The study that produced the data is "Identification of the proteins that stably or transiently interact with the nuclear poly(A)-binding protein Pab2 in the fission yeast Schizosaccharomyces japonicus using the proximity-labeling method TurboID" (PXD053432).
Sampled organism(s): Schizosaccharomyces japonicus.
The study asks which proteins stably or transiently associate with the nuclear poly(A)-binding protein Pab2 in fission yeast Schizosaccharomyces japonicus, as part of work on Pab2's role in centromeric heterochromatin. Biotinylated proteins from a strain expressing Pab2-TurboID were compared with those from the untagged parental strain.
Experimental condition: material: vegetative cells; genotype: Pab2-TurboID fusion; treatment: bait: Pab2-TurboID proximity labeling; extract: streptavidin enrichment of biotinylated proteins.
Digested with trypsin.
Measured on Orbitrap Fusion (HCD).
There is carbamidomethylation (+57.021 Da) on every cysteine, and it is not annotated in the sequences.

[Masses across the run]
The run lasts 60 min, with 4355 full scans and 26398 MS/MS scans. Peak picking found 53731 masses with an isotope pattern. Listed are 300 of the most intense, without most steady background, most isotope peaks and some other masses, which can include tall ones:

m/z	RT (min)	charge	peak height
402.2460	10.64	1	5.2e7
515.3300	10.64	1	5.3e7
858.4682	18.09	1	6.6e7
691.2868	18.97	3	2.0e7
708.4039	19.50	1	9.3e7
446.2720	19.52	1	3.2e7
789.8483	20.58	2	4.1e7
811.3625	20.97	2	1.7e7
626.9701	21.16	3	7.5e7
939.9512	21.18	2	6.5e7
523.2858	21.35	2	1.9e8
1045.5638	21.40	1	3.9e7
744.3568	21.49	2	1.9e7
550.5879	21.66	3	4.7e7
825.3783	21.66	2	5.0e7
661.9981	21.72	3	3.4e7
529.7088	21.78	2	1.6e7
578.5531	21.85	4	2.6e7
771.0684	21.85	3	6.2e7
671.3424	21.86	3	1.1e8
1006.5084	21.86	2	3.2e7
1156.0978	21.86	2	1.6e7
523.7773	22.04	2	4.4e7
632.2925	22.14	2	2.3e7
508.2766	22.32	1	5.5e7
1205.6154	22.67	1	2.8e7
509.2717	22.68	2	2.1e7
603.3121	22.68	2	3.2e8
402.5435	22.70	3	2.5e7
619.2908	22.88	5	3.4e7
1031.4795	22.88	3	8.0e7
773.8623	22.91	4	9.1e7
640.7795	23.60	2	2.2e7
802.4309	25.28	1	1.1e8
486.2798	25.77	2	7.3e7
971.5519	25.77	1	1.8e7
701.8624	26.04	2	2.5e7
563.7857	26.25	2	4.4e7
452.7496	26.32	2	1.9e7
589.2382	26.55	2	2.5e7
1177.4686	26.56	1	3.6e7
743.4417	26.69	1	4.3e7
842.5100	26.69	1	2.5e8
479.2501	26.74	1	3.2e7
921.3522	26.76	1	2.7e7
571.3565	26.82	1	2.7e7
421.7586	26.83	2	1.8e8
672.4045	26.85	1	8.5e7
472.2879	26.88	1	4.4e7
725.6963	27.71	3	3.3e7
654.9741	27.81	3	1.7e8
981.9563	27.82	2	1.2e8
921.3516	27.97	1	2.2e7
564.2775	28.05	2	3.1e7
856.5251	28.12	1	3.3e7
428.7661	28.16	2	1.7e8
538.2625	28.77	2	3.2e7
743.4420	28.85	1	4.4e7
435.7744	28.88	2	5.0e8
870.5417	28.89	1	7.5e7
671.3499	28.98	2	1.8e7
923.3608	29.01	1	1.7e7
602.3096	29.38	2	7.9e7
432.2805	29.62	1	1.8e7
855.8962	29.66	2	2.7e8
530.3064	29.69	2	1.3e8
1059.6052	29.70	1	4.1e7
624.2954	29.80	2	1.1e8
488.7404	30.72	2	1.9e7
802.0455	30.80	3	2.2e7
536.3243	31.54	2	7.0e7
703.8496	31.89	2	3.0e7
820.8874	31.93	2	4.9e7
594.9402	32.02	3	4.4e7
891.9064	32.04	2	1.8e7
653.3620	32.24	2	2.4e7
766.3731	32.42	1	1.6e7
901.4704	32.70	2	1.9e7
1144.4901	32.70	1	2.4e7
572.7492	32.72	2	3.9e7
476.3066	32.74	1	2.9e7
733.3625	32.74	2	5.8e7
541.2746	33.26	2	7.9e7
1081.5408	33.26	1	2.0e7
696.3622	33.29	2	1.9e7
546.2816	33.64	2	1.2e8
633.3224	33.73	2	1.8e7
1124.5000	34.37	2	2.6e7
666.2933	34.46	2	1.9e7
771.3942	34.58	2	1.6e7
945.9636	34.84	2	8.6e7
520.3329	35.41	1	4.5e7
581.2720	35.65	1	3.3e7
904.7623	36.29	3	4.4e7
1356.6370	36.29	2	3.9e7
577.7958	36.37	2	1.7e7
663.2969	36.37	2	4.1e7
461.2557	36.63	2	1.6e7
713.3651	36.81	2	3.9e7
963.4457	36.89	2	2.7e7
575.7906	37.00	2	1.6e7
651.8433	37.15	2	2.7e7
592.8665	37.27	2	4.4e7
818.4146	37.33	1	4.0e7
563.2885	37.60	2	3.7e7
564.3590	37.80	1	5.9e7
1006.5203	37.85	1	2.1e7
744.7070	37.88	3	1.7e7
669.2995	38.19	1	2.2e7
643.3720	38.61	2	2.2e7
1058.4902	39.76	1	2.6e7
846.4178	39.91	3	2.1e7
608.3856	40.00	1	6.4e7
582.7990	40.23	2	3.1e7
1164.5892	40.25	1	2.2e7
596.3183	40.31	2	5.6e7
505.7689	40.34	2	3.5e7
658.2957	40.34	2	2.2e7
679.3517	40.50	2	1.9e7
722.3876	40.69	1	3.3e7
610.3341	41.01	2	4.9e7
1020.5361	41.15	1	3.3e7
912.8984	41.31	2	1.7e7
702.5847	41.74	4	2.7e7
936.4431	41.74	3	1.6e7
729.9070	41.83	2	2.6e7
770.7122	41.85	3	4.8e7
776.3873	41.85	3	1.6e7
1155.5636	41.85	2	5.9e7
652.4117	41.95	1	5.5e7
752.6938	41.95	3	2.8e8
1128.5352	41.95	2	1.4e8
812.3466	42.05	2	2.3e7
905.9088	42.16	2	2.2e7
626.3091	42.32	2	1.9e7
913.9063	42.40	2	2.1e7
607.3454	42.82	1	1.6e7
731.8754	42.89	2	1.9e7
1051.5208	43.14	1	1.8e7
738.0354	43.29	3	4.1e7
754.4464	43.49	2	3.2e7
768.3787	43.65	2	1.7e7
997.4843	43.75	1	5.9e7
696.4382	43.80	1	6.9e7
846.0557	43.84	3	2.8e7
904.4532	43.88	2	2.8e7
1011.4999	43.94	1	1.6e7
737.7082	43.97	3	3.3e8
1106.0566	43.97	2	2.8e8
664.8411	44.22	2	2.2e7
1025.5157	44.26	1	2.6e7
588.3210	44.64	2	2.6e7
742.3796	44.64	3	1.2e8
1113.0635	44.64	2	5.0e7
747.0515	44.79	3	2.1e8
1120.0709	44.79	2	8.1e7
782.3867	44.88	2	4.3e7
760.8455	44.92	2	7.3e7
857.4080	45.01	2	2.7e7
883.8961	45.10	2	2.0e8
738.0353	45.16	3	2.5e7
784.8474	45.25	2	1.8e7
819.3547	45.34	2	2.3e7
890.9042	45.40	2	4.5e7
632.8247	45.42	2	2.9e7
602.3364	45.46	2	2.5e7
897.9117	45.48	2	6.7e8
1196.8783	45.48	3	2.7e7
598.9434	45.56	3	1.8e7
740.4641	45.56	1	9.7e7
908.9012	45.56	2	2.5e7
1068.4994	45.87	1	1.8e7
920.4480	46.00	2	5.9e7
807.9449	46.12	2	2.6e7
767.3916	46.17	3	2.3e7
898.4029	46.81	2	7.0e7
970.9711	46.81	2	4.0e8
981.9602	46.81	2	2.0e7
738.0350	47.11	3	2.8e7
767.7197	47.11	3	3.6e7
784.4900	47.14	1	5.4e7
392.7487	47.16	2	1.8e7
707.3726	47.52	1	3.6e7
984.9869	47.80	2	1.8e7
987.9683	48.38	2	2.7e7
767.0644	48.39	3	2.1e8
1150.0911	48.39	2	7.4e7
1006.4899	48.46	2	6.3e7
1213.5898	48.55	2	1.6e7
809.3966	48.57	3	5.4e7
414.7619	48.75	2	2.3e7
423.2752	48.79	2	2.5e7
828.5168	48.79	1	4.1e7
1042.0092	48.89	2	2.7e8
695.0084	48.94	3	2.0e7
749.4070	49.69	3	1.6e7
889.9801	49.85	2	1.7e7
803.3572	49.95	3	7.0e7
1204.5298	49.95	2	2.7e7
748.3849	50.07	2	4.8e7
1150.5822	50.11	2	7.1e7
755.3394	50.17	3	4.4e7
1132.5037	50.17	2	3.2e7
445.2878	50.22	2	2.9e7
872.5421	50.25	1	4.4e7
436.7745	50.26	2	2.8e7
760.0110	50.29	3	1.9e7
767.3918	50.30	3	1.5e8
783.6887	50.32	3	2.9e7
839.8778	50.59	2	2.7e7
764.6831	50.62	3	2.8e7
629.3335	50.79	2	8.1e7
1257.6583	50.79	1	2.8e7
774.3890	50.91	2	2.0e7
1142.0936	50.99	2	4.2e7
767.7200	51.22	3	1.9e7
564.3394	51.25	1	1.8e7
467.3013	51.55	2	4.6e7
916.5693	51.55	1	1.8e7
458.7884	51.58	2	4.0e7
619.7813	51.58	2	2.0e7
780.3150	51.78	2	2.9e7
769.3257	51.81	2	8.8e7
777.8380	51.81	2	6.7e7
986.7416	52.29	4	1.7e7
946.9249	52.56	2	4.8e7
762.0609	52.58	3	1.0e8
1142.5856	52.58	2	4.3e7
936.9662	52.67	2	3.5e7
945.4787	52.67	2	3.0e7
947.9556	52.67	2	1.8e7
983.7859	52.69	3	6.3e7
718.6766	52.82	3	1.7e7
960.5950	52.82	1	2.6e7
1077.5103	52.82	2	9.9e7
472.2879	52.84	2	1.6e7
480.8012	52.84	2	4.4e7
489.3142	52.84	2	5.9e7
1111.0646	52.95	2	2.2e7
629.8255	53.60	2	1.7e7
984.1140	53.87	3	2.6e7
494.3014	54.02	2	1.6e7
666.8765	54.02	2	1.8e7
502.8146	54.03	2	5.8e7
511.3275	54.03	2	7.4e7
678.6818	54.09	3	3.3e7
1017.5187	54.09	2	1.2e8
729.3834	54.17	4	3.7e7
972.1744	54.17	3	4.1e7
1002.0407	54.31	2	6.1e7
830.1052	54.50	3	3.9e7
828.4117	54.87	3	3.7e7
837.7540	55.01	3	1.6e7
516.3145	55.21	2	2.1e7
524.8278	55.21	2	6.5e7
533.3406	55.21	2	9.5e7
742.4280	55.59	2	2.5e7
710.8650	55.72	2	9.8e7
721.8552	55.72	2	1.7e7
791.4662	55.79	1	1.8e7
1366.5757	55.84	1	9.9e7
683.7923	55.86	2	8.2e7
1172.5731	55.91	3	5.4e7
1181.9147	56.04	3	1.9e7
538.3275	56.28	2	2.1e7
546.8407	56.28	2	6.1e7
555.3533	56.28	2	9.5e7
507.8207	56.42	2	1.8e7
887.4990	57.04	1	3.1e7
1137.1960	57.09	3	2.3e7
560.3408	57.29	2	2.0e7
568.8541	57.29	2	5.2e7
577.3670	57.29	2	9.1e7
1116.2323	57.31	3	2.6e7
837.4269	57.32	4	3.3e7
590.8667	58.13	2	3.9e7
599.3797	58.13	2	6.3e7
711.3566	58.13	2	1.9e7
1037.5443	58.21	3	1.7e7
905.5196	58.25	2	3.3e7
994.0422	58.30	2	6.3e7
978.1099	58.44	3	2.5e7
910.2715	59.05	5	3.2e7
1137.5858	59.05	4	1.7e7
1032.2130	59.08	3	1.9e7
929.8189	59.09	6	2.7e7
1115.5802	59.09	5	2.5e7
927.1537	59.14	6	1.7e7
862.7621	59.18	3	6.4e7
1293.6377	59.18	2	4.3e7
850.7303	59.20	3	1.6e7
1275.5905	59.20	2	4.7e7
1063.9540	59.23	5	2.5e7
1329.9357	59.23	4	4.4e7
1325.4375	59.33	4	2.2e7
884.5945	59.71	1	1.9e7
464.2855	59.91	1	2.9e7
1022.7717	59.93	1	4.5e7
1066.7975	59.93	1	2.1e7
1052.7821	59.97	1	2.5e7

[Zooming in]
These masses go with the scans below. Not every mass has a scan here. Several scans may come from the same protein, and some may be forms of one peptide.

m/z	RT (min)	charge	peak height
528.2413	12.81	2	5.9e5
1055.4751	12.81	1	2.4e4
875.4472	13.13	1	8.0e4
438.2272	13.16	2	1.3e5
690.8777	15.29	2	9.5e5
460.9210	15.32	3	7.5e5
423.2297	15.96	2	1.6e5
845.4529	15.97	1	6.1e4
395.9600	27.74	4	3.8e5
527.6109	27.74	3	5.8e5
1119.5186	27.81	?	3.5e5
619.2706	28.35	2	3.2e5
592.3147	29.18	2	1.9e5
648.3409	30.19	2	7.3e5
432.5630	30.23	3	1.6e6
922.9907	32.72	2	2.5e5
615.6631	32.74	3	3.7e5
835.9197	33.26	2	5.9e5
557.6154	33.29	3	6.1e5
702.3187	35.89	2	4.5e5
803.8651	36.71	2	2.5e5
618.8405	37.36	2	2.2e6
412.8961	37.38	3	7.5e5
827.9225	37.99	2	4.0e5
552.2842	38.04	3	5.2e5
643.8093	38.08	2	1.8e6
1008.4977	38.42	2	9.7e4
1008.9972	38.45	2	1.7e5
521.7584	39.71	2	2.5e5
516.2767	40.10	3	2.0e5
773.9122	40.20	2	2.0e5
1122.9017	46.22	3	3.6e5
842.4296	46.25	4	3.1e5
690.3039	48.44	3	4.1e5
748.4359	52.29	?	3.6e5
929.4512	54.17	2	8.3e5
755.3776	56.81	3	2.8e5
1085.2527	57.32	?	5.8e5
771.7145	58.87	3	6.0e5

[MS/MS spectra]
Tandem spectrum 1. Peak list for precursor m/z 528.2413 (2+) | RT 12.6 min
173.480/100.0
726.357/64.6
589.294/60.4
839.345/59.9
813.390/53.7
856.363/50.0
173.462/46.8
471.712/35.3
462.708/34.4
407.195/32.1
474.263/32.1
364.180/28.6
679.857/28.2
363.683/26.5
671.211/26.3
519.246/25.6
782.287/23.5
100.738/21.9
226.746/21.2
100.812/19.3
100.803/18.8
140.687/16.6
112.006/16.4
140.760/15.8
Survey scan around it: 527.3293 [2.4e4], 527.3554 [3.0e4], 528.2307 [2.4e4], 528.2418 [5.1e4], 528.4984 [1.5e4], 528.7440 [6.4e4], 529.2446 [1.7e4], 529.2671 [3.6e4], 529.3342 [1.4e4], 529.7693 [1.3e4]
Explained peaks:
* 363.683 = y6²⁺
* 407.195 = y7²⁺
* 462.708 = y8-H2O²⁺
* 471.712 = y8²⁺
* 474.263 = y4
* 519.246 = p-H2O²⁺
* 589.294 = y5
* 726.357 = y6
* 782.287 = b7
* 813.390 = y7
Top hit: [Acetyl]-AESHDEAVR, confident, 99%
Protein: a variant or close relative of 40S ribosomal protein S15 (rps15b, B6K1E4)

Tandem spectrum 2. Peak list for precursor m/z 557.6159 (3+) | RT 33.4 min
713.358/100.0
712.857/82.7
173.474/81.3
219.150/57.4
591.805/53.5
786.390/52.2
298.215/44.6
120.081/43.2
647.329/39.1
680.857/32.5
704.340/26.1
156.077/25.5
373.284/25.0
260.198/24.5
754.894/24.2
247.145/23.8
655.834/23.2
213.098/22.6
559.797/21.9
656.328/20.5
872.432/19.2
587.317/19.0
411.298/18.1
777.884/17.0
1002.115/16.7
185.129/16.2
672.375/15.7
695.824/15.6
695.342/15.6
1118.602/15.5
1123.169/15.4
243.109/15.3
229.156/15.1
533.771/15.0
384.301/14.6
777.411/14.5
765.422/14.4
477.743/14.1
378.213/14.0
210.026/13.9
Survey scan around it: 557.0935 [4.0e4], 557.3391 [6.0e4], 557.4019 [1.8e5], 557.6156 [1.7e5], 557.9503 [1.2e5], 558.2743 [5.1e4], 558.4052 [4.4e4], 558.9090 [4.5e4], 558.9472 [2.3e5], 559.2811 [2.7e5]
Explained peaks:
* 120.081 = immonium F
* 156.077 = y1
* 213.098 = y2
* 219.150 = a2
* 243.109 = int(NQ)
* 247.145 = b2
* 477.743 = y8²⁺
* 591.805 = y10²⁺
* 647.329 = y11-NH3²⁺
* 655.834 = y11²⁺
* 680.857 = y12-CH4SO²⁺
* 704.340 = y12-NH3²⁺
* 712.857 = y12²⁺
* 713.358 = y12²⁺ isotope
* 777.884 = y13-NH3²⁺
* 786.390 = y13²⁺
* 1118.602 = y10-CH4SO
Top hit: VFNQVEIRPEM[Oxidation]VGH, confident, 99%
Protein: 40S ribosomal protein S15 (rps15b, B6K1E4)

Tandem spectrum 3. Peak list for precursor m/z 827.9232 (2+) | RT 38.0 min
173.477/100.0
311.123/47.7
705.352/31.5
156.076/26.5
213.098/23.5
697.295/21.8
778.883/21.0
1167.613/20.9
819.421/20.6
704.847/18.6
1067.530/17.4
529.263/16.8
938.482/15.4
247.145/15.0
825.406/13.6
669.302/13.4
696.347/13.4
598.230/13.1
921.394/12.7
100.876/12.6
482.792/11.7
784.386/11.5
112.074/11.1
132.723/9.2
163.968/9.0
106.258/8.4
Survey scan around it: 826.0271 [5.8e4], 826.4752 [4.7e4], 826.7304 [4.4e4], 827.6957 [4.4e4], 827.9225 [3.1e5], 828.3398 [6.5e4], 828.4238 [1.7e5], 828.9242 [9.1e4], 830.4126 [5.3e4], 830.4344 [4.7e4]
Against scan 2, the neutral mass is about 15.99 Da lighter. Shared peaks include that scan's b2, y1 and y2. Shifted by that mass, divided by the ion's charge: that scan's y12²⁺ to 704.847.
Explained peaks:
* 156.076 = y1
* 213.098 = y2
* 247.145 = b2
* 669.302 = y6
* 696.347 = y12-NH3²⁺
* 704.847 = y12²⁺
* 705.352 = y12²⁺ isotope
* 819.421 = p-NH3²⁺
* 825.406 = y7
* 938.482 = y8
* 1067.530 = y9
Top hit: VFNQVEIRPEMVGH, confident, 99%
Protein: 40S ribosomal protein S15 (rps15b, B6K1E4)

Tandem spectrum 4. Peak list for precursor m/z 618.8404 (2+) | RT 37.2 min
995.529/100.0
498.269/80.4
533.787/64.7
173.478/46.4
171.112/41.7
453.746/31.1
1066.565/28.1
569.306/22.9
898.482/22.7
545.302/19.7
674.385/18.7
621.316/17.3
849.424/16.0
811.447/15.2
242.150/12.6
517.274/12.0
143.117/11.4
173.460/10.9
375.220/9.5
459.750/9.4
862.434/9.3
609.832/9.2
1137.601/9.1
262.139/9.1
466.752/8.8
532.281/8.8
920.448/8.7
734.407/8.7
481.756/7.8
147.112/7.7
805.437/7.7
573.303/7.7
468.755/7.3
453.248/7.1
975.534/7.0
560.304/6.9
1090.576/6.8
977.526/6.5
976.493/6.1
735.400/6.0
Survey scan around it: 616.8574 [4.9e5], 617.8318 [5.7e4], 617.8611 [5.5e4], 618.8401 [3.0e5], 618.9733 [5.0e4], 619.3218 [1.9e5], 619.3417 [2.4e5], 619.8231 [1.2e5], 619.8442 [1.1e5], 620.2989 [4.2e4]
Explained peaks:
* 143.117 = a2
* 147.112 = y1
* 171.112 = b2
* 242.150 = b3
* 262.139 = y2
* 375.220 = y3
* 498.269 = y8²⁺
* 533.787 = y9²⁺
* 560.304 = y10-H2O²⁺
* 569.306 = y10²⁺
* 609.832 = p-H2O²⁺
* 621.316 = int(PSHWL)
* 674.385 = y5
* 811.447 = y6
* 898.482 = y7
* 975.534 = b9
* 977.526 = y8-H2O
* 995.529 = y8
* 1066.565 = y9
* 1090.576 = b10
* 1137.601 = y10
Top hit: VAAPSHWLLDK, confident, 99%
Protein: 40S ribosomal protein S4 (rps402, B6K6J1)

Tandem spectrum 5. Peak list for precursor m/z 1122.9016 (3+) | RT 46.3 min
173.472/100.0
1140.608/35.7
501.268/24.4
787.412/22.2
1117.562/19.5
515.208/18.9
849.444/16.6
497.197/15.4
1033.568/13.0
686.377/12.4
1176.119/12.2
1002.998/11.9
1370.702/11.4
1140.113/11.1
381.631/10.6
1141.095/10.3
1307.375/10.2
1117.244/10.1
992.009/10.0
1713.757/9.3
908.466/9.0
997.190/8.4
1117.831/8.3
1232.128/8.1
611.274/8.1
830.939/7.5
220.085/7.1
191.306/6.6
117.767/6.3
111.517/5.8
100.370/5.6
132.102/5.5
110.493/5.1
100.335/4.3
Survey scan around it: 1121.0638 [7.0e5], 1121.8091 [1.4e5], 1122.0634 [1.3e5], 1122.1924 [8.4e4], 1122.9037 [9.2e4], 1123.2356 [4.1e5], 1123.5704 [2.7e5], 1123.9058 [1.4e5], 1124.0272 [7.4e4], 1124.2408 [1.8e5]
Explained peaks:
* 497.197 = b5-H2O
* 501.268 = y4
* 515.208 = b5
* 611.274 = b6-NH3
* 686.377 = y6
* 787.412 = y14²⁺
* 849.444 = y7
* 1002.998 = b19²⁺
* 1033.568 = y9
* 1117.244 = p-NH3³⁺
* 1140.113 = y21²⁺
Top hit: EDGNVINFQAPTVHASLPNETVAIYGKPQEK, fairly confident, 90%
Protein: Nascent polypeptide-associated complex subunit beta (btf3, B6JYR6)

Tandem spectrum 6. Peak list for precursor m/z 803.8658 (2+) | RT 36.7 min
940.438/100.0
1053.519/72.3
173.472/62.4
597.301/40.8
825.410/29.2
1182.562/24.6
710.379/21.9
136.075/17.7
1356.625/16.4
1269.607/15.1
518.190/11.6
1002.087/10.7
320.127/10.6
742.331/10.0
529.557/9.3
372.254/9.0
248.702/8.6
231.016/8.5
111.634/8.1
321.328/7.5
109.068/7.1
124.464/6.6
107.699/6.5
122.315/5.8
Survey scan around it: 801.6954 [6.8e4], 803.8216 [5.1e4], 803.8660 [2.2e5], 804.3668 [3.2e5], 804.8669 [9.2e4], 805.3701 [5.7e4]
Explained peaks:
* 136.075 = immonium Y
* 320.127 = b3-H2O
* 597.301 = y5
* 710.379 = y6
* 825.410 = y7
* 940.438 = y8
* 1053.519 = y9
* 1182.562 = y10
* 1356.625 = y12
Top hit: YSSSEIDDLSYTAR, confident, 99%
Protein: Glutathione synthetase (gsa1, B6K0F8)

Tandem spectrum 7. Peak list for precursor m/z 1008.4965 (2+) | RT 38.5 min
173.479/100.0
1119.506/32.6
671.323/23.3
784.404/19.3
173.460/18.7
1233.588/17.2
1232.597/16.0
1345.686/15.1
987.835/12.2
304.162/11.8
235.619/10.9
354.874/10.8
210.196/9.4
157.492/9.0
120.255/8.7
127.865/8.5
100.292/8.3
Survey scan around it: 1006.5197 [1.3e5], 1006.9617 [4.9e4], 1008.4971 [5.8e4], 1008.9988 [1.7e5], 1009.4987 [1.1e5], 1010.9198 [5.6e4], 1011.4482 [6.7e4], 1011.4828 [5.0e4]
Explained peaks:
* 304.162 = y2
* 671.323 = b6
* 784.404 = b7
* 1119.506 = y10
* 1232.597 = y11
* 1345.686 = y12
Top hit: IVEEEALLSTGQNNVDER, tentative, 60%
Protein: Splicing factor Cwf7 (cwf7, B6K4Z6), if the peptide is right

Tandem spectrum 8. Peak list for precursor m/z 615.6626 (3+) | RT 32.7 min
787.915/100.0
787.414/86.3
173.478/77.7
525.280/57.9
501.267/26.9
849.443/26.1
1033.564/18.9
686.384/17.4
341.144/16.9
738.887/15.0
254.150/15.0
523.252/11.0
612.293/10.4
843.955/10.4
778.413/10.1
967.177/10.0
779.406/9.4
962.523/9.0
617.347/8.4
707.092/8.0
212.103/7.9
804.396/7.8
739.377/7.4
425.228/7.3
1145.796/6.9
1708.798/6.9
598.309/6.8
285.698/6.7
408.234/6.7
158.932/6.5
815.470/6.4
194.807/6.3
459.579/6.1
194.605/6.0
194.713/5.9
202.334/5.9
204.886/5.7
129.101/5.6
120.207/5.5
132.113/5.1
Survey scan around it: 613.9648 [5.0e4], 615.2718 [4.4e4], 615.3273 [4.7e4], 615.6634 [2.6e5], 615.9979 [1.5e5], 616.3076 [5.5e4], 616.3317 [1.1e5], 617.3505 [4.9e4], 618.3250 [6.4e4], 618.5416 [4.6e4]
Against scan 5, this peptide measures about 1521.72 Da lighter. Recurring here: scan 5's y4, y6, y7, y9 and y14²⁺.
Explained peaks:
* 129.101 = y1-H2O
* 254.150 = b3-H2O
* 341.144 = int(PNE)
* 425.228 = y7²⁺
* 501.267 = y4
* 525.280 = y14³⁺
* 612.293 = b6
* 617.347 = y11²⁺
* 686.384 = y6
* 738.887 = y13²⁺
* 778.413 = y14-H2O²⁺
* 787.414 = y14²⁺
* 787.915 = y14²⁺ isotope
* 843.955 = y15²⁺
* 849.443 = y7
* 962.523 = y8
* 1033.564 = y9
Top hit: ASLPNETVAIYGKPQEK, confident, 99%
Protein: Nascent polypeptide-associated complex subunit beta (btf3, B6JYR6)

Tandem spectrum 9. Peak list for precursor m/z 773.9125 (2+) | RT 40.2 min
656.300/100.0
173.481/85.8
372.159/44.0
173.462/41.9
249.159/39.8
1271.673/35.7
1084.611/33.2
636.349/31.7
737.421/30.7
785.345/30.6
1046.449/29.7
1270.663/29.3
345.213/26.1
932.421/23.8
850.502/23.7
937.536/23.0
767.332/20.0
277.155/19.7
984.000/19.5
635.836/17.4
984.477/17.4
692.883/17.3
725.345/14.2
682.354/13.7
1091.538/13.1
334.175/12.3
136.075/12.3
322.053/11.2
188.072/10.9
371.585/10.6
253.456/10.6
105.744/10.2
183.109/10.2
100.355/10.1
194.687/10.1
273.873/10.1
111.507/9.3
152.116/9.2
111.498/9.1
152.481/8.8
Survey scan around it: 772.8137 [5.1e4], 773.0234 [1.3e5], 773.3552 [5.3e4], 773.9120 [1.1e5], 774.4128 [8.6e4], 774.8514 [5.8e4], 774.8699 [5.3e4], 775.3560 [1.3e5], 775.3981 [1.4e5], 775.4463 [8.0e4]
Explained peaks:
* 136.075 = immonium Y
* 249.159 = a2
* 277.155 = b2
* 334.175 = b3
* 345.213 = y3
* 635.836 = y11²⁺
* 737.421 = y6
* 850.502 = y7
* 937.536 = y8
* 1084.611 = y9
* 1270.663 = y11
* 1271.673 = y11 isotope
Top hit: YLGEFSITYKPTK, confident, 99%
Protein: 40S ribosomal protein S15 (rps15b, B6K1E4)

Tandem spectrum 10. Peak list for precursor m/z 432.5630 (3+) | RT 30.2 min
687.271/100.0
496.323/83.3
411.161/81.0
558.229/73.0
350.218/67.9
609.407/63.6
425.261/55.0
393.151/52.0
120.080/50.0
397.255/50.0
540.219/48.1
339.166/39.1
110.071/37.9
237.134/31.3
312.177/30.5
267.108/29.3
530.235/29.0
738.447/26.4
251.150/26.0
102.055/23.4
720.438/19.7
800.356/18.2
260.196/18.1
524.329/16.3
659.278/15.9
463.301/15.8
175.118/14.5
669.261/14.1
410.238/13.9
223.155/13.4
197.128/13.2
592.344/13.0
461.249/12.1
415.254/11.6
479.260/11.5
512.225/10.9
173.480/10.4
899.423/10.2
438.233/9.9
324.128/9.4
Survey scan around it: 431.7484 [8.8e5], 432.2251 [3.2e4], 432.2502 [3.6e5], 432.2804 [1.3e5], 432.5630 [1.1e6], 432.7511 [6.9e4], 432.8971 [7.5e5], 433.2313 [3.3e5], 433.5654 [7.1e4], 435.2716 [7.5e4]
Explained peaks:
* 102.055 = immonium E
* 110.071 = immonium H
* 120.080 = immonium F
* 223.155 = int(HI-CO)
* 237.134 = int(VH)
* 251.150 = int(HI)
* 260.196 = y2
* 267.108 = b2
* 324.128 = b3
* 350.218 = int(IVH)
* 393.151 = b4-H2O
* 397.255 = y3
* 411.161 = b4
* 463.301 = int(IVHI)
* 479.260 = int(EIVH)
* 496.323 = y4
* 530.235 = a5
* 540.219 = b5-H2O
* 558.229 = b5
* 609.407 = y5
* 659.278 = a6
* 669.261 = b6-H2O
* 687.271 = b6
* 720.438 = y6-H2O
* 738.447 = y6
* 800.356 = b7
* 899.423 = b8
Top hit: HEGSFEIVHIK, confident, 99%
Protein: 40S ribosomal protein S4 (rps402, B6K6J1)

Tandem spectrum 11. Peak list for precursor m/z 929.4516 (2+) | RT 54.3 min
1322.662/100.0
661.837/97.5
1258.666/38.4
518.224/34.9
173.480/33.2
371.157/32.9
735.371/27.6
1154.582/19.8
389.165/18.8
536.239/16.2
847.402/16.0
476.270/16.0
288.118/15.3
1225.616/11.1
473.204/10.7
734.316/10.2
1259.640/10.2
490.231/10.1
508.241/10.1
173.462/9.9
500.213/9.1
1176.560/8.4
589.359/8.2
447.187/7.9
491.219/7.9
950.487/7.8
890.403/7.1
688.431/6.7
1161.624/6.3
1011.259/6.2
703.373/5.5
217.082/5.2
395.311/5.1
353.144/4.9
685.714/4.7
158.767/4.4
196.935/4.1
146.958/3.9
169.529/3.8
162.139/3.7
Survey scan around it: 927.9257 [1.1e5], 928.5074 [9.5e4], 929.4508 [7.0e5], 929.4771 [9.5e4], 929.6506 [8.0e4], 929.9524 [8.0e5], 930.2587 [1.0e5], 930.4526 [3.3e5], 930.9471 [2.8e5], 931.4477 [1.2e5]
Explained peaks:
* 217.082 = b2
* 288.118 = b3
* 371.157 = b4-H2O
* 389.165 = b4
* 476.270 = y4
* 508.241 = a5
* 518.224 = b5-H2O
* 536.239 = b5
* 589.359 = y5
* 661.837 = y12²⁺
* 688.431 = y6
* 703.373 = y13-CH4SO²⁺
* 735.371 = y13²⁺
* 890.403 = b9-H2O
* 950.487 = y8
* 1154.582 = y10
* 1225.616 = y11
* 1258.666 = y12-CH4SO
* 1322.662 = y12
Top hit: TDATFPAGFM[Oxidation]DVISIEK, confident, 99%
Protein: 40S ribosomal protein S4 (rps402, B6K6J1)

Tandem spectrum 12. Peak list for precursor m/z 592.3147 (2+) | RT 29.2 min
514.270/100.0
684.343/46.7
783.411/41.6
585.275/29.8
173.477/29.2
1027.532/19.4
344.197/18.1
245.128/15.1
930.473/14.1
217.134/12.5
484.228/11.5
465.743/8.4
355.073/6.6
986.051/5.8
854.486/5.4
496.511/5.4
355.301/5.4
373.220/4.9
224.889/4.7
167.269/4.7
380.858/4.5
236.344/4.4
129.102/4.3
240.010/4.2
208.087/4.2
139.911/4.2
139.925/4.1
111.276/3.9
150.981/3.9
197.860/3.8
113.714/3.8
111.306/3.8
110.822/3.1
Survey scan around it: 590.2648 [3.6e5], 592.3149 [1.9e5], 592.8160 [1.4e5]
Explained peaks:
* 129.102 = a2
* 217.134 = int(PF-CO)
* 245.128 = int(PF)
* 344.197 = int(VPF)
* 465.743 = y8²⁺
* 484.228 = y4
* 514.270 = y9²⁺
* 585.275 = y5
* 684.343 = y6
* 783.411 = y7
* 930.473 = y8
* 1027.532 = y9
Top hit: GVPFVVTHDGR, confident, 99%
Protein: 40S ribosomal protein S4 (rps402, B6K6J1)

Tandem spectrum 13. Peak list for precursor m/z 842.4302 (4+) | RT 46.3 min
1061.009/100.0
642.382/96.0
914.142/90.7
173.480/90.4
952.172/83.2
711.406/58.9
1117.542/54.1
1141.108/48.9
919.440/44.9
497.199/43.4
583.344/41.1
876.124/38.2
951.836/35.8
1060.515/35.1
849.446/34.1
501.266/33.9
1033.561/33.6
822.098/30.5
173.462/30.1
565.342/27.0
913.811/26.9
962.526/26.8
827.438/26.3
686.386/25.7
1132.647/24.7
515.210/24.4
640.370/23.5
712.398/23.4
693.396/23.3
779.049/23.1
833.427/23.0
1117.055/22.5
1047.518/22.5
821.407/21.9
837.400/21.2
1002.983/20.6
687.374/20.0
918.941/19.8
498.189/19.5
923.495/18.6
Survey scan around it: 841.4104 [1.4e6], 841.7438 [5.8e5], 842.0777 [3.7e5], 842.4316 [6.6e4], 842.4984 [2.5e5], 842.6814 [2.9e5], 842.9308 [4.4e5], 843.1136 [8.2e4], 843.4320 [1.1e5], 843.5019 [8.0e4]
The same neutral mass as scan 5, at another charge and at about the same time. Recurring here: that scan's b5, b19²⁺, y4, y6, y7 and y9.
Explained peaks:
* 497.199 = b5-H2O
* 498.189 = b5-NH3
* 501.266 = y4
* 515.210 = b5
* 686.386 = y6
* 849.446 = y7
* 913.811 = y25³⁺
* 962.526 = y8
* 1002.983 = b19²⁺
* 1033.561 = y9
* 1132.647 = y10
Top hit: EDGNVINFQAPTVHASLPNETVAIYGKPQEK, fairly confident, 90%
Protein: Nascent polypeptide-associated complex subunit beta (btf3, B6JYR6)

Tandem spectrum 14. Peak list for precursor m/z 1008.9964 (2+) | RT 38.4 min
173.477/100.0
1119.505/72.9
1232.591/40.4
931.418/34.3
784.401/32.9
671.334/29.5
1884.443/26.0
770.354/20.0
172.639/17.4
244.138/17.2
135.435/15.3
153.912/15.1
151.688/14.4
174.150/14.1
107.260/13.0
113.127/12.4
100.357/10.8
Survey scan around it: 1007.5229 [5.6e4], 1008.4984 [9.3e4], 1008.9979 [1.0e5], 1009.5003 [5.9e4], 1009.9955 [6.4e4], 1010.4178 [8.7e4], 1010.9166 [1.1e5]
Explained peaks:
* 671.334 = b6
* 784.401 = b7
* 931.418 = y8
* 1119.505 = y10
* 1232.591 = y11
Top hit: IVEEEALLSTGQNNVDER as its M+1 isotope, tentative, 60%
Protein: Splicing factor Cwf7 (cwf7, B6K4Z6), if the peptide is right

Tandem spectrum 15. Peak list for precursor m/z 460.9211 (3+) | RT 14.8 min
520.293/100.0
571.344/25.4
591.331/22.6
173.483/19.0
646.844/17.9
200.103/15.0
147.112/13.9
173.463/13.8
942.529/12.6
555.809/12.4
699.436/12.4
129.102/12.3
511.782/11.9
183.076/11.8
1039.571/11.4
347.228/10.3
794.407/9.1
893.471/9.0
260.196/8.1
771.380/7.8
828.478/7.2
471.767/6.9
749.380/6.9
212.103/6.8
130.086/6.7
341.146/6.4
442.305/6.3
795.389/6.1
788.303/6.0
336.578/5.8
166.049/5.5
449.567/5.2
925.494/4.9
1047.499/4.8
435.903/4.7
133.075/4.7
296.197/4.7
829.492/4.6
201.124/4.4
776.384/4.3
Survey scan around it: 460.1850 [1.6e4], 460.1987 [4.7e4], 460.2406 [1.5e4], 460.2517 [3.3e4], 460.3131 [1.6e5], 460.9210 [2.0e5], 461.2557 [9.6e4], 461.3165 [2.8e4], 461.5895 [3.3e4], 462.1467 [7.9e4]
Explained peaks:
* 129.102 = y1-H2O
* 130.086 = y1-NH3
* 147.112 = y1
* 183.076 = b2-NH3
* 200.103 = b2
* 212.103 = int(PN)
* 341.146 = int(PNE)
* 471.767 = y8²⁺
* 511.782 = y9-NH3²⁺
* 520.293 = y9²⁺
* 555.809 = y10²⁺
* 571.344 = y5
* 591.331 = y11²⁺
* 646.844 = y12-NH3²⁺
* 699.436 = y6
* 828.478 = y7
* 925.494 = y8-NH3
* 942.529 = y8
* 1039.571 = y9
Top hit: AQAAPNEKPEVVK, confident, 99%
Protein: 40S ribosomal protein S15 (rps15b, B6K1E4)

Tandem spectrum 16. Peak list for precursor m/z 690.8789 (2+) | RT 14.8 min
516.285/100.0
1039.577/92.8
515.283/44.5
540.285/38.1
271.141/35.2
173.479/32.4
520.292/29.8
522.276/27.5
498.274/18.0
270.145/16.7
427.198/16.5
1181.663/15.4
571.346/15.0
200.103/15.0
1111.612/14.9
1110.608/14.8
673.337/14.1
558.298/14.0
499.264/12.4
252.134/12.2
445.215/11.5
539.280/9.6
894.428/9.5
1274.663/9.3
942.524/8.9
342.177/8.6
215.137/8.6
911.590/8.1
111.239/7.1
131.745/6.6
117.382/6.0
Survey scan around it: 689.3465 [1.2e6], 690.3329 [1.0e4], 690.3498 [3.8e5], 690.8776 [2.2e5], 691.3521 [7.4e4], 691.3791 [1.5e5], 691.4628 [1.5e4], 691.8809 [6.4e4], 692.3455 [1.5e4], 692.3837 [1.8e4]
Same neutral mass as scan 15, in a different charge state and at about the same time. Shared peaks include that scan's b2, y5, y8, y9 and y9²⁺.
Explained peaks:
* 200.103 = b2
* 271.141 = b3
* 342.177 = b4
* 520.292 = y9²⁺
* 571.346 = y5
* 942.524 = y8
* 1039.577 = y9
* 1110.608 = y10
* 1111.612 = y10 isotope
Top hit: AQAAPNEKPEVVK, fairly confident, 90%
Protein: 40S ribosomal protein S15 (rps15b, B6K1E4)

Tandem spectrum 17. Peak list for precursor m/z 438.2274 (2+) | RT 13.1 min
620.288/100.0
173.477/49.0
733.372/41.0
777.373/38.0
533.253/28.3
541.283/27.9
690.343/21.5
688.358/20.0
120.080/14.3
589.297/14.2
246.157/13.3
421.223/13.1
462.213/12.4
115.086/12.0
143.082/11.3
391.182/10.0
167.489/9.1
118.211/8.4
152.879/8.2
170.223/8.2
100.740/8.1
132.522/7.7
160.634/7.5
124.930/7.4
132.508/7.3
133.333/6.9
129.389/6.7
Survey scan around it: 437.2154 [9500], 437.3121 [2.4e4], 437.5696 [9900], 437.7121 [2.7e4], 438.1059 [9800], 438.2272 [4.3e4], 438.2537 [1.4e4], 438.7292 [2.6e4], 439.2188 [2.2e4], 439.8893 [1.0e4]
Explained peaks:
* 115.086 = a2
* 143.082 = b2
* 391.182 = y3
* 533.253 = y5
* 620.288 = y6
* 733.372 = y7
Top hit: AALSAADEK, confident, 99%
Protein: Nascent polypeptide-associated complex subunit beta (btf3, B6JYR6)

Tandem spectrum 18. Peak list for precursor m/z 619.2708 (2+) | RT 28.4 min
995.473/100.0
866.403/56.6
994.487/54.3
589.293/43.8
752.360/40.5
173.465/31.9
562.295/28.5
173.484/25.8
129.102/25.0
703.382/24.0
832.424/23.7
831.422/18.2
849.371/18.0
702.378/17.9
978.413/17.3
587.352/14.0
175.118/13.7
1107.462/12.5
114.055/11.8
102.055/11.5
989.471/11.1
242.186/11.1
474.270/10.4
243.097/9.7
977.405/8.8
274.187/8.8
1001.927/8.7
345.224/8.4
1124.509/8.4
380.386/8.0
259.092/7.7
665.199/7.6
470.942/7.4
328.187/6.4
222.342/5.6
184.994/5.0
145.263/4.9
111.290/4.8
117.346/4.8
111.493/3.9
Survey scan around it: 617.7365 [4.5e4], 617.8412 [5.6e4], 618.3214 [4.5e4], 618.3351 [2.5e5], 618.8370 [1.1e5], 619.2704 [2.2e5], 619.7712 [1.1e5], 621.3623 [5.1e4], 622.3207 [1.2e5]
Explained peaks:
* 102.055 = immonium E
* 114.055 = b1
* 175.118 = y1
* 243.097 = b2
* 274.187 = y2
* 345.224 = y3
* 474.270 = y4
* 589.293 = y5
* 752.360 = y6
* 849.371 = y7-NH3
* 866.403 = y7
* 978.413 = y8-NH3
* 1107.462 = y9-NH3
Top hit: [Acetyl]-AEENYDEAVR, confident, 99%
Protein: 40S ribosomal protein S15 (rps15b, B6K1E4)

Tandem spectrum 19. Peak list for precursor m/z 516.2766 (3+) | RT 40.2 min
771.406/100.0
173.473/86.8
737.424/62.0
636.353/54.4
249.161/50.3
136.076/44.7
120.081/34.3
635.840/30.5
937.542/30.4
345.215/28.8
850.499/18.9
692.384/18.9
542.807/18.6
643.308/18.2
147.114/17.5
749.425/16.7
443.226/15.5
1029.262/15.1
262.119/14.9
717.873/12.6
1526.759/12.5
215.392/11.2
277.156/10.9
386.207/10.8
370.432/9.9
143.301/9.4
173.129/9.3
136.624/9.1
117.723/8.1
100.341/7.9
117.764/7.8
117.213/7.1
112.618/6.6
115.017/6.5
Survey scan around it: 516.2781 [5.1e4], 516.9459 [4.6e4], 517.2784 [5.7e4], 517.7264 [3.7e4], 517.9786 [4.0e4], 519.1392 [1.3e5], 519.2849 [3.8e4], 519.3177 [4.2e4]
Same neutral mass as scan 9, at another charge and at about the same time. The peaks in common include scan 9's b2, y3, y6, y7, y8 and y11²⁺.
Explained peaks:
* 120.081 = immonium F
* 136.076 = immonium Y
* 147.114 = y1
* 249.161 = a2
* 277.156 = b2
* 345.215 = y3
* 542.807 = y9²⁺
* 635.840 = y11²⁺
* 692.384 = y12²⁺
* 737.424 = y6
* 850.499 = y7
* 937.542 = y8
Top hit: YLGEFSITYKPTK, confident, 99%
Protein: 40S ribosomal protein S15 (rps15b, B6K1E4)

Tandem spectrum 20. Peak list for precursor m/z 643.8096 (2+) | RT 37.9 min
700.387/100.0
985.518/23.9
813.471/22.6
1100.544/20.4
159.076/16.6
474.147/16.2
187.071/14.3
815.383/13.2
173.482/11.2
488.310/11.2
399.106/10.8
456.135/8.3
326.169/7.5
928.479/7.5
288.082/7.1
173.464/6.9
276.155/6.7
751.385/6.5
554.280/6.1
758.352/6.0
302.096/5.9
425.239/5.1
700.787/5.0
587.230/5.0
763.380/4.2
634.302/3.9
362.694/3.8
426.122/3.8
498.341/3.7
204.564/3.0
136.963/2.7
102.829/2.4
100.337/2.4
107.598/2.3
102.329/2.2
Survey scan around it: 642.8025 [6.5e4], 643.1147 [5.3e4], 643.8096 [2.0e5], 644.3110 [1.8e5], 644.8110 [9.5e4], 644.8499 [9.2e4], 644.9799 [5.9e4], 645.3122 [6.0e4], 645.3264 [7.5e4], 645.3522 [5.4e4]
Explained peaks:
* 159.076 = a2
* 187.071 = b2
* 276.155 = y2
* 288.082 = int(DGD)
* 302.096 = b3
* 326.169 = int(DIP)
* 425.239 = int(PDLV)
* 456.135 = b5-H2O
* 474.147 = b5
* 488.310 = y4
* 554.280 = int(PDLVE)
* 587.230 = b6
* 700.387 = y6
* 813.471 = y7
* 985.518 = y9
* 1100.544 = y10
Top hit: DADGDIPDLVEK, confident, 99%
Protein: Nascent polypeptide-associated complex subunit beta (btf3, B6JYR6)

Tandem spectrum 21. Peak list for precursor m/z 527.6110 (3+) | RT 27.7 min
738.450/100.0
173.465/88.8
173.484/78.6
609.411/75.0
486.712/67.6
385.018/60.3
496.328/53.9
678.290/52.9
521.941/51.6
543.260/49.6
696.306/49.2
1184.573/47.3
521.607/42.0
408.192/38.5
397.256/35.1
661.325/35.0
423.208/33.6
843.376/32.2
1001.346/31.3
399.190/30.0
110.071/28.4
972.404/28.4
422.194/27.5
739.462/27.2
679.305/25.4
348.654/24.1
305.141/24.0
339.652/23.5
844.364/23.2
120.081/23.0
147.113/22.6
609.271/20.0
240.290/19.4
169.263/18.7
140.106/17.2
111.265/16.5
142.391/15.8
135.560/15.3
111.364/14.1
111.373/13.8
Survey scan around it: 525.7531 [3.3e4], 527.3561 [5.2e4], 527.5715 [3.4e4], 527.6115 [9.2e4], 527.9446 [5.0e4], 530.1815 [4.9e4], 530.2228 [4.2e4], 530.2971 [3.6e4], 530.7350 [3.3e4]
Against scan 10, the neutral mass is about 285.14 Da heavier. The peaks in common include scan 10's y3, y4, y5 and y6. Moved by the same mass: scan 10's b3 to 609.271 (b5 here), b4 to 696.306 (b6 here), b5 to 843.376 (b7 here), b6 to 972.404 (b8 here), b8 to 1184.573 (b10 here).
Explained peaks:
* 110.071 = immonium H
* 120.081 = immonium F
* 147.113 = y1
* 305.141 = b5²⁺
* 339.652 = b6-H2O²⁺
* 348.654 = b6²⁺
* 397.256 = y3
* 422.194 = b7²⁺
* 423.208 = b3
* 486.712 = b8²⁺
* 496.328 = y4
* 521.607 = p-H2O³⁺
* 521.941 = p-NH3³⁺
* 543.260 = b9²⁺
* 609.271 = b5
* 609.411 = y5
* 661.325 = b11²⁺
* 678.290 = b6-H2O
* 696.306 = b6
* 738.450 = y6
* 843.376 = b7
* 972.404 = b8
* 1184.573 = b10
Top hit: ERHEGSFEIVHIK, confident, 98%
Protein: 40S ribosomal protein S4 (rps402, B6K6J1)

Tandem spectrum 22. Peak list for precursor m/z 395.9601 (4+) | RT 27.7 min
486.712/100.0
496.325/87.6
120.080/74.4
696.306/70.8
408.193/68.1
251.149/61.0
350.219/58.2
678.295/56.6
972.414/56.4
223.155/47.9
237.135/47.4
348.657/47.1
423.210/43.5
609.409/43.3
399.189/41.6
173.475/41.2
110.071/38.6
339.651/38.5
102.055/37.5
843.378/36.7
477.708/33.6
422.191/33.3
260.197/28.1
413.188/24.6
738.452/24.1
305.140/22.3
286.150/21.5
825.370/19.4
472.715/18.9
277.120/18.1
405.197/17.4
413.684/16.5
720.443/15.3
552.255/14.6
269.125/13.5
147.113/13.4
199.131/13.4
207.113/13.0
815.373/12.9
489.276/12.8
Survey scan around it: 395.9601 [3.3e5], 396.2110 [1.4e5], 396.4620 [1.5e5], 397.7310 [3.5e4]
The same neutral mass as scan 21, at another charge and at about the same time. The peaks in common include that scan's b7, b7²⁺, b8, b8²⁺, y1, y4, y5 and y6.
Explained peaks:
* 102.055 = a1
* 110.071 = immonium H
* 120.080 = immonium F
* 147.113 = y1
* 199.131 = y3²⁺
* 223.155 = int(HI-CO)
* 237.135 = int(VH)
* 251.149 = int(HI)
* 260.197 = y2
* 269.125 = b2-NH3
* 277.120 = int(FE)
* 286.150 = b2
* 305.140 = b5²⁺
* 339.651 = b6-H2O²⁺
* 348.657 = b6²⁺
* 350.219 = int(IVH)
* 405.197 = b3-H2O
* 413.188 = b7-H2O²⁺
* 422.191 = b7²⁺
* 423.210 = b3
* 477.708 = b8-H2O²⁺
* 486.712 = b8²⁺
* 496.325 = y4
* 552.255 = b4
* 609.409 = y5
* 678.295 = b6-H2O
* 696.306 = b6
* 720.443 = y6-H2O
* 738.452 = y6
* 825.370 = b7-H2O
* 843.378 = b7
* 972.414 = b8
Top hit: ERHEGSFEIVHIK, confident, 99%
Protein: 40S ribosomal protein S4 (rps402, B6K6J1)

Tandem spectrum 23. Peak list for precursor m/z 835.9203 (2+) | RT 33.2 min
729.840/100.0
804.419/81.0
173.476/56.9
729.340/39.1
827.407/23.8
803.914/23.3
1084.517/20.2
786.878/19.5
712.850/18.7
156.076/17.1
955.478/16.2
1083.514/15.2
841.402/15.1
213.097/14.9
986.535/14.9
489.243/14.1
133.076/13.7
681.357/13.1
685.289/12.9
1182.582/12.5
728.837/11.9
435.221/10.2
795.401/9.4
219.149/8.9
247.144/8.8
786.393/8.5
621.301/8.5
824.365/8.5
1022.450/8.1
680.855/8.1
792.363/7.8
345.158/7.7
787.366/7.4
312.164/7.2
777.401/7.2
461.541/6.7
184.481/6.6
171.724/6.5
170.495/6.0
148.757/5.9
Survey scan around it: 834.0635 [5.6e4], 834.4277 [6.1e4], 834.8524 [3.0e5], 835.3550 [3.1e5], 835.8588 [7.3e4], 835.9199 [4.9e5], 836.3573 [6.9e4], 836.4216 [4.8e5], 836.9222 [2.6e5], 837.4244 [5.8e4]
The same neutral mass as scan 2, at another charge and at about the same time. The peaks in common include scan 2's b2, y1, y2, y12²⁺ and y13²⁺.
Explained peaks:
* 156.076 = y1
* 213.097 = y2
* 219.149 = a2
* 247.144 = b2
* 312.164 = y3
* 489.243 = b4
* 621.301 = y6-CH4SO
* 685.289 = y6
* 712.850 = y12²⁺
* 777.401 = y7-CH4SO
* 786.393 = y13²⁺
* 803.914 = p-CH4SO²⁺
* 824.365 = y7-NH3
* 827.407 = p-NH3²⁺
* 841.402 = y7
* 986.535 = b8
* 1083.514 = y9
* 1084.517 = y9 isotope
* 1182.582 = y10
Top hit: VFNQVEIRPEM[Oxidation]VGH, confident, 99%
Protein: 40S ribosomal protein S15 (rps15b, B6K1E4)

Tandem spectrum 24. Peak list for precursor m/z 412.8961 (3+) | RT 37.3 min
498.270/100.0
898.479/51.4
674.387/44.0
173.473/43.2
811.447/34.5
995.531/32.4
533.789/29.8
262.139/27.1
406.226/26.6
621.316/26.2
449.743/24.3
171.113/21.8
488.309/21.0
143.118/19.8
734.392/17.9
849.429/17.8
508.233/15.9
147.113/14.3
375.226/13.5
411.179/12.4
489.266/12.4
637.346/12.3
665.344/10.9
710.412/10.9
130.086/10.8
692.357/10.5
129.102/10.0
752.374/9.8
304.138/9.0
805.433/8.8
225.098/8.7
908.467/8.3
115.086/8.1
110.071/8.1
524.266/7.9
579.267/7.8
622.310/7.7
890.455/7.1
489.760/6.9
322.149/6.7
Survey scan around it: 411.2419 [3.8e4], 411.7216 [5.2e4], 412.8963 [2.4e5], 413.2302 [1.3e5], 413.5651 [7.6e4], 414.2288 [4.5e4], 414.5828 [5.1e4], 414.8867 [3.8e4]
The same neutral mass as scan 4, at another charge and at about the same time. Recurring here: that scan's y2, y3, y5, y6, y7, y8, y8²⁺ and y9²⁺.
Explained peaks:
* 110.071 = immonium H
* 129.102 = y1-H2O
* 130.086 = y1-NH3
* 143.118 = a2
* 147.113 = y1
* 171.113 = b2
* 225.098 = int(SH)
* 262.139 = y2
* 304.138 = int(PSH-H2O)
* 322.149 = int(PSH)
* 375.226 = y3
* 406.226 = y6²⁺
* 411.179 = int(SHW)
* 449.743 = y7²⁺
* 488.309 = y4
* 489.266 = y8-H2O²⁺
* 489.760 = y8-NH3²⁺
* 498.270 = y8²⁺
* 508.233 = int(PSHW)
* 533.789 = y9²⁺
* 621.316 = int(PSHWL)
* 674.387 = y5
* 811.447 = y6
* 898.479 = y7
* 995.531 = y8
Top hit: VAAPSHWLLDK, confident, 99%
Protein: 40S ribosomal protein S4 (rps402, B6K6J1)

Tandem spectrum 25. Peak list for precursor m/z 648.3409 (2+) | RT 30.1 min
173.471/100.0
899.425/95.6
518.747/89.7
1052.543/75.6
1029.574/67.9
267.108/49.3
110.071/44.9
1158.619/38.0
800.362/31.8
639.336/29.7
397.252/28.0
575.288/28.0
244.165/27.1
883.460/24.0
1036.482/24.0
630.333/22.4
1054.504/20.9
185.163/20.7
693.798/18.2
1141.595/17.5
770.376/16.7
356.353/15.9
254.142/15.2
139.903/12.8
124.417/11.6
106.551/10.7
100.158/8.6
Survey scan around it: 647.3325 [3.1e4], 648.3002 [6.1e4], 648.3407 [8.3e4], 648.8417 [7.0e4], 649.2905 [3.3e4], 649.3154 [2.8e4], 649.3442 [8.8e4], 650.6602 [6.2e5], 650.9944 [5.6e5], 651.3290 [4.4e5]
Same neutral mass as scan 10, in a different charge state and at about the same time. Recurring here: that scan's b2, b7, b8 and y3.
Explained peaks:
* 110.071 = immonium H
* 267.108 = b2
* 397.252 = y3
* 518.747 = b9²⁺
* 575.288 = b10²⁺
* 639.336 = p-H2O²⁺
* 800.362 = b7
* 899.425 = b8
* 1029.574 = y9
* 1036.482 = b9
* 1141.595 = y10-NH3
* 1158.619 = y10
Top hit: HEGSFEIVHIK, confident, 99%
Protein: 40S ribosomal protein S4 (rps402, B6K6J1)

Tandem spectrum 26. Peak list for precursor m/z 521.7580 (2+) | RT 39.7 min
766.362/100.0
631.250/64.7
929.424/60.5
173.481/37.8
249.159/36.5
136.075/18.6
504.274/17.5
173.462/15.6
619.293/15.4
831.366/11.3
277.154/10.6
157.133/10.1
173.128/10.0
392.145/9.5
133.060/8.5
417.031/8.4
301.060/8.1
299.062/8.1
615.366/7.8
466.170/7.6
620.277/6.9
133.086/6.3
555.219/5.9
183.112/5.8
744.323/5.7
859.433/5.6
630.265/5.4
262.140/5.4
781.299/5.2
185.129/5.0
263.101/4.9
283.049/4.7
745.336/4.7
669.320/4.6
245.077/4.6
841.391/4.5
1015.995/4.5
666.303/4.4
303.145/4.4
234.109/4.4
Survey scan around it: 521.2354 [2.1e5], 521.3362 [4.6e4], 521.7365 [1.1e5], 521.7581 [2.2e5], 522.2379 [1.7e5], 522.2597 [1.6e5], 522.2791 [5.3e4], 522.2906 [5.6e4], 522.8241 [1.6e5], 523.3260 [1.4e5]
Explained peaks:
* 136.075 = immonium Y
* 245.077 = int(DE)
* 249.159 = a2
* 262.140 = y2
* 263.101 = int(FD)
* 277.154 = b2
* 392.145 = int(FDE)
* 619.293 = y5
* 766.362 = y6
* 929.424 = y7
Top hit: IYFDELDK, confident, 99%
Protein: Glutathione synthetase (gsa1, B6K0F8)

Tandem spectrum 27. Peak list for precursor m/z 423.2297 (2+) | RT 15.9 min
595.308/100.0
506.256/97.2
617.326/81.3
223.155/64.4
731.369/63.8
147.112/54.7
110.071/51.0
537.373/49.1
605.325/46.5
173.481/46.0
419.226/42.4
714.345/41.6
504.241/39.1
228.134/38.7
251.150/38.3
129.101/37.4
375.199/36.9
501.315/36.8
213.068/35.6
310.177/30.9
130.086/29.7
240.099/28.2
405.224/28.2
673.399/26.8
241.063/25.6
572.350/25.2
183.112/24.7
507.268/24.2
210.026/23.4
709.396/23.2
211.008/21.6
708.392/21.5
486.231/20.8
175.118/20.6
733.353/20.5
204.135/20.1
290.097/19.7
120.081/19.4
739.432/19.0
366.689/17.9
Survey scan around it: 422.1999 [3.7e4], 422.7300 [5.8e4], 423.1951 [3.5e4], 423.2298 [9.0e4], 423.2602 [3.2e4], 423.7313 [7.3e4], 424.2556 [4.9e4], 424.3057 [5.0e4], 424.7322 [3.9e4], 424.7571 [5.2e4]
Explained peaks:
* 129.101 = y1-H2O
* 130.086 = y1-NH3
* 147.112 = y1
* 228.134 = b2
* 375.199 = y3
* 486.231 = y4-H2O
* 504.241 = y4
* 617.326 = y5
* 714.345 = y6-NH3
* 731.369 = y6
Top hit: LNLENNK as its M+1 isotope, confident, 99%
Protein: 40S ribosomal protein S4 (rps402, B6K6J1)

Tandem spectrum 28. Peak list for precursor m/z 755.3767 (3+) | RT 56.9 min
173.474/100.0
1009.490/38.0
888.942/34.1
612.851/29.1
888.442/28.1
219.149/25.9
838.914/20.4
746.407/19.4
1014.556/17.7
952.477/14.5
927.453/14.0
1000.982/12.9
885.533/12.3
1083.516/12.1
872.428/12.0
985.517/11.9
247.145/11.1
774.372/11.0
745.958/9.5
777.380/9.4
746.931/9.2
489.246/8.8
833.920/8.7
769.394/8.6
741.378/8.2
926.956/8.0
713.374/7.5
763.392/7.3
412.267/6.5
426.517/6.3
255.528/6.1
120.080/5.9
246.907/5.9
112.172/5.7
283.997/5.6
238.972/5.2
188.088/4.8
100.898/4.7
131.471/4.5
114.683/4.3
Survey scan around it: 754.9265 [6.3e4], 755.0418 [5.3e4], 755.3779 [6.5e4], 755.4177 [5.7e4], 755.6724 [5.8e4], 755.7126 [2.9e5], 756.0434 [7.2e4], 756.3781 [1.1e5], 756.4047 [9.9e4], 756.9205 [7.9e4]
Relative to scan 23, the neutral mass is about 593.28 Da heavier. Recurring here: that scan's b2 and b4. Moved by the same mass, divided by the ion's charge: scan 23's y12²⁺ to 1009.490 (y17²⁺ here).
Explained peaks:
* 120.080 = immonium F
* 219.149 = a2
* 247.145 = b2
* 489.246 = b4
* 713.374 = b12-NH3²⁺
* 741.378 = b13-H2O²⁺
* 774.372 = y13²⁺
* 838.914 = y14²⁺
* 888.442 = y15²⁺
* 888.942 = y15²⁺ isotope
* 952.477 = y16²⁺
* 985.517 = b17²⁺
* 1000.982 = y17-NH3²⁺
* 1009.490 = y17²⁺
Top hit: VFNQVEIRPEMVGHYLGEF, fairly confident, 90%
Protein: 40S ribosomal protein S15 (rps15b, B6K1E4)

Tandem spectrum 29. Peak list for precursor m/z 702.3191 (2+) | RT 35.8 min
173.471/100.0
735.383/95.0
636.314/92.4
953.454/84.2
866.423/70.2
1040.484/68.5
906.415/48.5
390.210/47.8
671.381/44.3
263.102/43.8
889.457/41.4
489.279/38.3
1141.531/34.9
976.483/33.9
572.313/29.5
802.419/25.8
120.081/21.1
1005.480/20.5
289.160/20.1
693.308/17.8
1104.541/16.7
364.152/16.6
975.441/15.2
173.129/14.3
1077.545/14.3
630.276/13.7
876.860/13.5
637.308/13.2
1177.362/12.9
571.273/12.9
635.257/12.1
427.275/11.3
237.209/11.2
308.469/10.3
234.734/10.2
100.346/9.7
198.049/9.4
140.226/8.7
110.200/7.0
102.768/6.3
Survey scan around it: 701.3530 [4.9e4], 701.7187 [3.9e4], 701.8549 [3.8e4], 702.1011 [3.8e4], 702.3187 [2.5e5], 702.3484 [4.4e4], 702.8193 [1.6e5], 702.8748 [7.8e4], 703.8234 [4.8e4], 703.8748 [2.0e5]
Explained peaks:
* 120.081 = immonium F
* 263.102 = b2
* 289.160 = y3
* 364.152 = b3
* 390.210 = y4
* 489.279 = y5
* 571.273 = y11²⁺
* 572.313 = y6-CH4SO
* 636.314 = y6
* 671.381 = y7-CH4SO
* 693.308 = p-H2O²⁺
* 735.383 = y7
* 866.423 = y8
* 889.457 = y9-CH4SO
* 953.454 = y9
* 976.483 = y10-CH4SO
* 1040.484 = y10
* 1141.531 = y11
Top hit: FDTSSMVM[Oxidation]VTGGR, confident, 99%
Protein: 40S ribosomal protein S4 (rps402, B6K6J1)

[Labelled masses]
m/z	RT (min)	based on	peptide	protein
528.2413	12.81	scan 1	[Acetyl]-AESHDEAVR	a variant or close relative of rps15b
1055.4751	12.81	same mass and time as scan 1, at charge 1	[Acetyl]-AESHDEAVR	a variant or close relative of rps15b
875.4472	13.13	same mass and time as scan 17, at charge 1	AALSAADEK	btf3
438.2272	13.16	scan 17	AALSAADEK	btf3
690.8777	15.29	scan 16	AQAAPNEKPEVVK	rps15b
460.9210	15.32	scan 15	AQAAPNEKPEVVK	rps15b
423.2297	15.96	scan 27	LNLENNK as its M+1 isotope	rps402
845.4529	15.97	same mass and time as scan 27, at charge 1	LNLENNK as its M+1 isotope	rps402
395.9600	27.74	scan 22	ERHEGSFEIVHIK	rps402
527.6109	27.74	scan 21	ERHEGSFEIVHIK	rps402
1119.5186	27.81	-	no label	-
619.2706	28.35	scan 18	[Acetyl]-AEENYDEAVR	rps15b
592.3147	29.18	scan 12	GVPFVVTHDGR	rps402
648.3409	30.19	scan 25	HEGSFEIVHIK	rps402
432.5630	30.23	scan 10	HEGSFEIVHIK	rps402
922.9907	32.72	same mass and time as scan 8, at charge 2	ASLPNETVAIYGKPQEK	btf3
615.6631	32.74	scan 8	ASLPNETVAIYGKPQEK	btf3
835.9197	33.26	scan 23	VFNQVEIRPEM[Oxidation]VGH	rps15b
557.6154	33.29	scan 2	VFNQVEIRPEM[Oxidation]VGH	rps15b
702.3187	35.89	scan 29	FDTSSMVM[Oxidation]VTGGR	rps402
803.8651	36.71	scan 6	YSSSEIDDLSYTAR	gsa1
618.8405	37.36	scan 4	VAAPSHWLLDK	rps402
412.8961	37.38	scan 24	VAAPSHWLLDK	rps402
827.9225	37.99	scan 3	VFNQVEIRPEMVGH	rps15b
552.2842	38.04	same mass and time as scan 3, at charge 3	VFNQVEIRPEMVGH	rps15b
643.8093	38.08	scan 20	DADGDIPDLVEK	btf3
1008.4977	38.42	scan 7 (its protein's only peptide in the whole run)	IVEEEALLSTGQNNVDER (uncertain)	cwf7, if the peptide is right (rests on one peptide)
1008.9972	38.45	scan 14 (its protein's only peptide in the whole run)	IVEEEALLSTGQNNVDER as its M+1 isotope (uncertain)	cwf7, if the peptide is right (rests on one peptide)
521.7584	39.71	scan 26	IYFDELDK	gsa1
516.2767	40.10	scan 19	YLGEFSITYKPTK	rps15b
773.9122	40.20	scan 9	YLGEFSITYKPTK	rps15b
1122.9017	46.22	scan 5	EDGNVINFQAPTVHASLPNETVAIYGKPQEK	btf3
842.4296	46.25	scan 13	EDGNVINFQAPTVHASLPNETVAIYGKPQEK	btf3
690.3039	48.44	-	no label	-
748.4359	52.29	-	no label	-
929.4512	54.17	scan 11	TDATFPAGFM[Oxidation]DVISIEK	rps402
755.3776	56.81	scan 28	VFNQVEIRPEMVGHYLGEF	rps15b
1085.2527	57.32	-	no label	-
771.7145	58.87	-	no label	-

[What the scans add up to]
- Scans 1, 2, 3, 9, 15, 16, 18, 19, 23 and 28: 6 peptides of 40S ribosomal protein S15 (rps15b, B6K1E4) or of its close relatives.
- Scans 4, 10, 11, 12, 21, 22, 24, 25, 27 and 29: 7 peptides of 40S ribosomal protein S4 (rps402, B6K6J1). These scans cover residues 12-22, 78-94, 135-145, 162-168, 175-187 and 199-211 of its 262 residues.
- Scans 5, 8, 13, 17 and 20: 4 peptides of Nascent polypeptide-associated complex subunit beta (btf3, B6JYR6). These scans cover residues 31-39, 64-94 and 136-147 of its 152 residues.
- Scans 6 and 26: 2 peptides of Glutathione synthetase (gsa1, B6K0F8). These scans cover residues 9-22 and 263-270 of its 505 residues.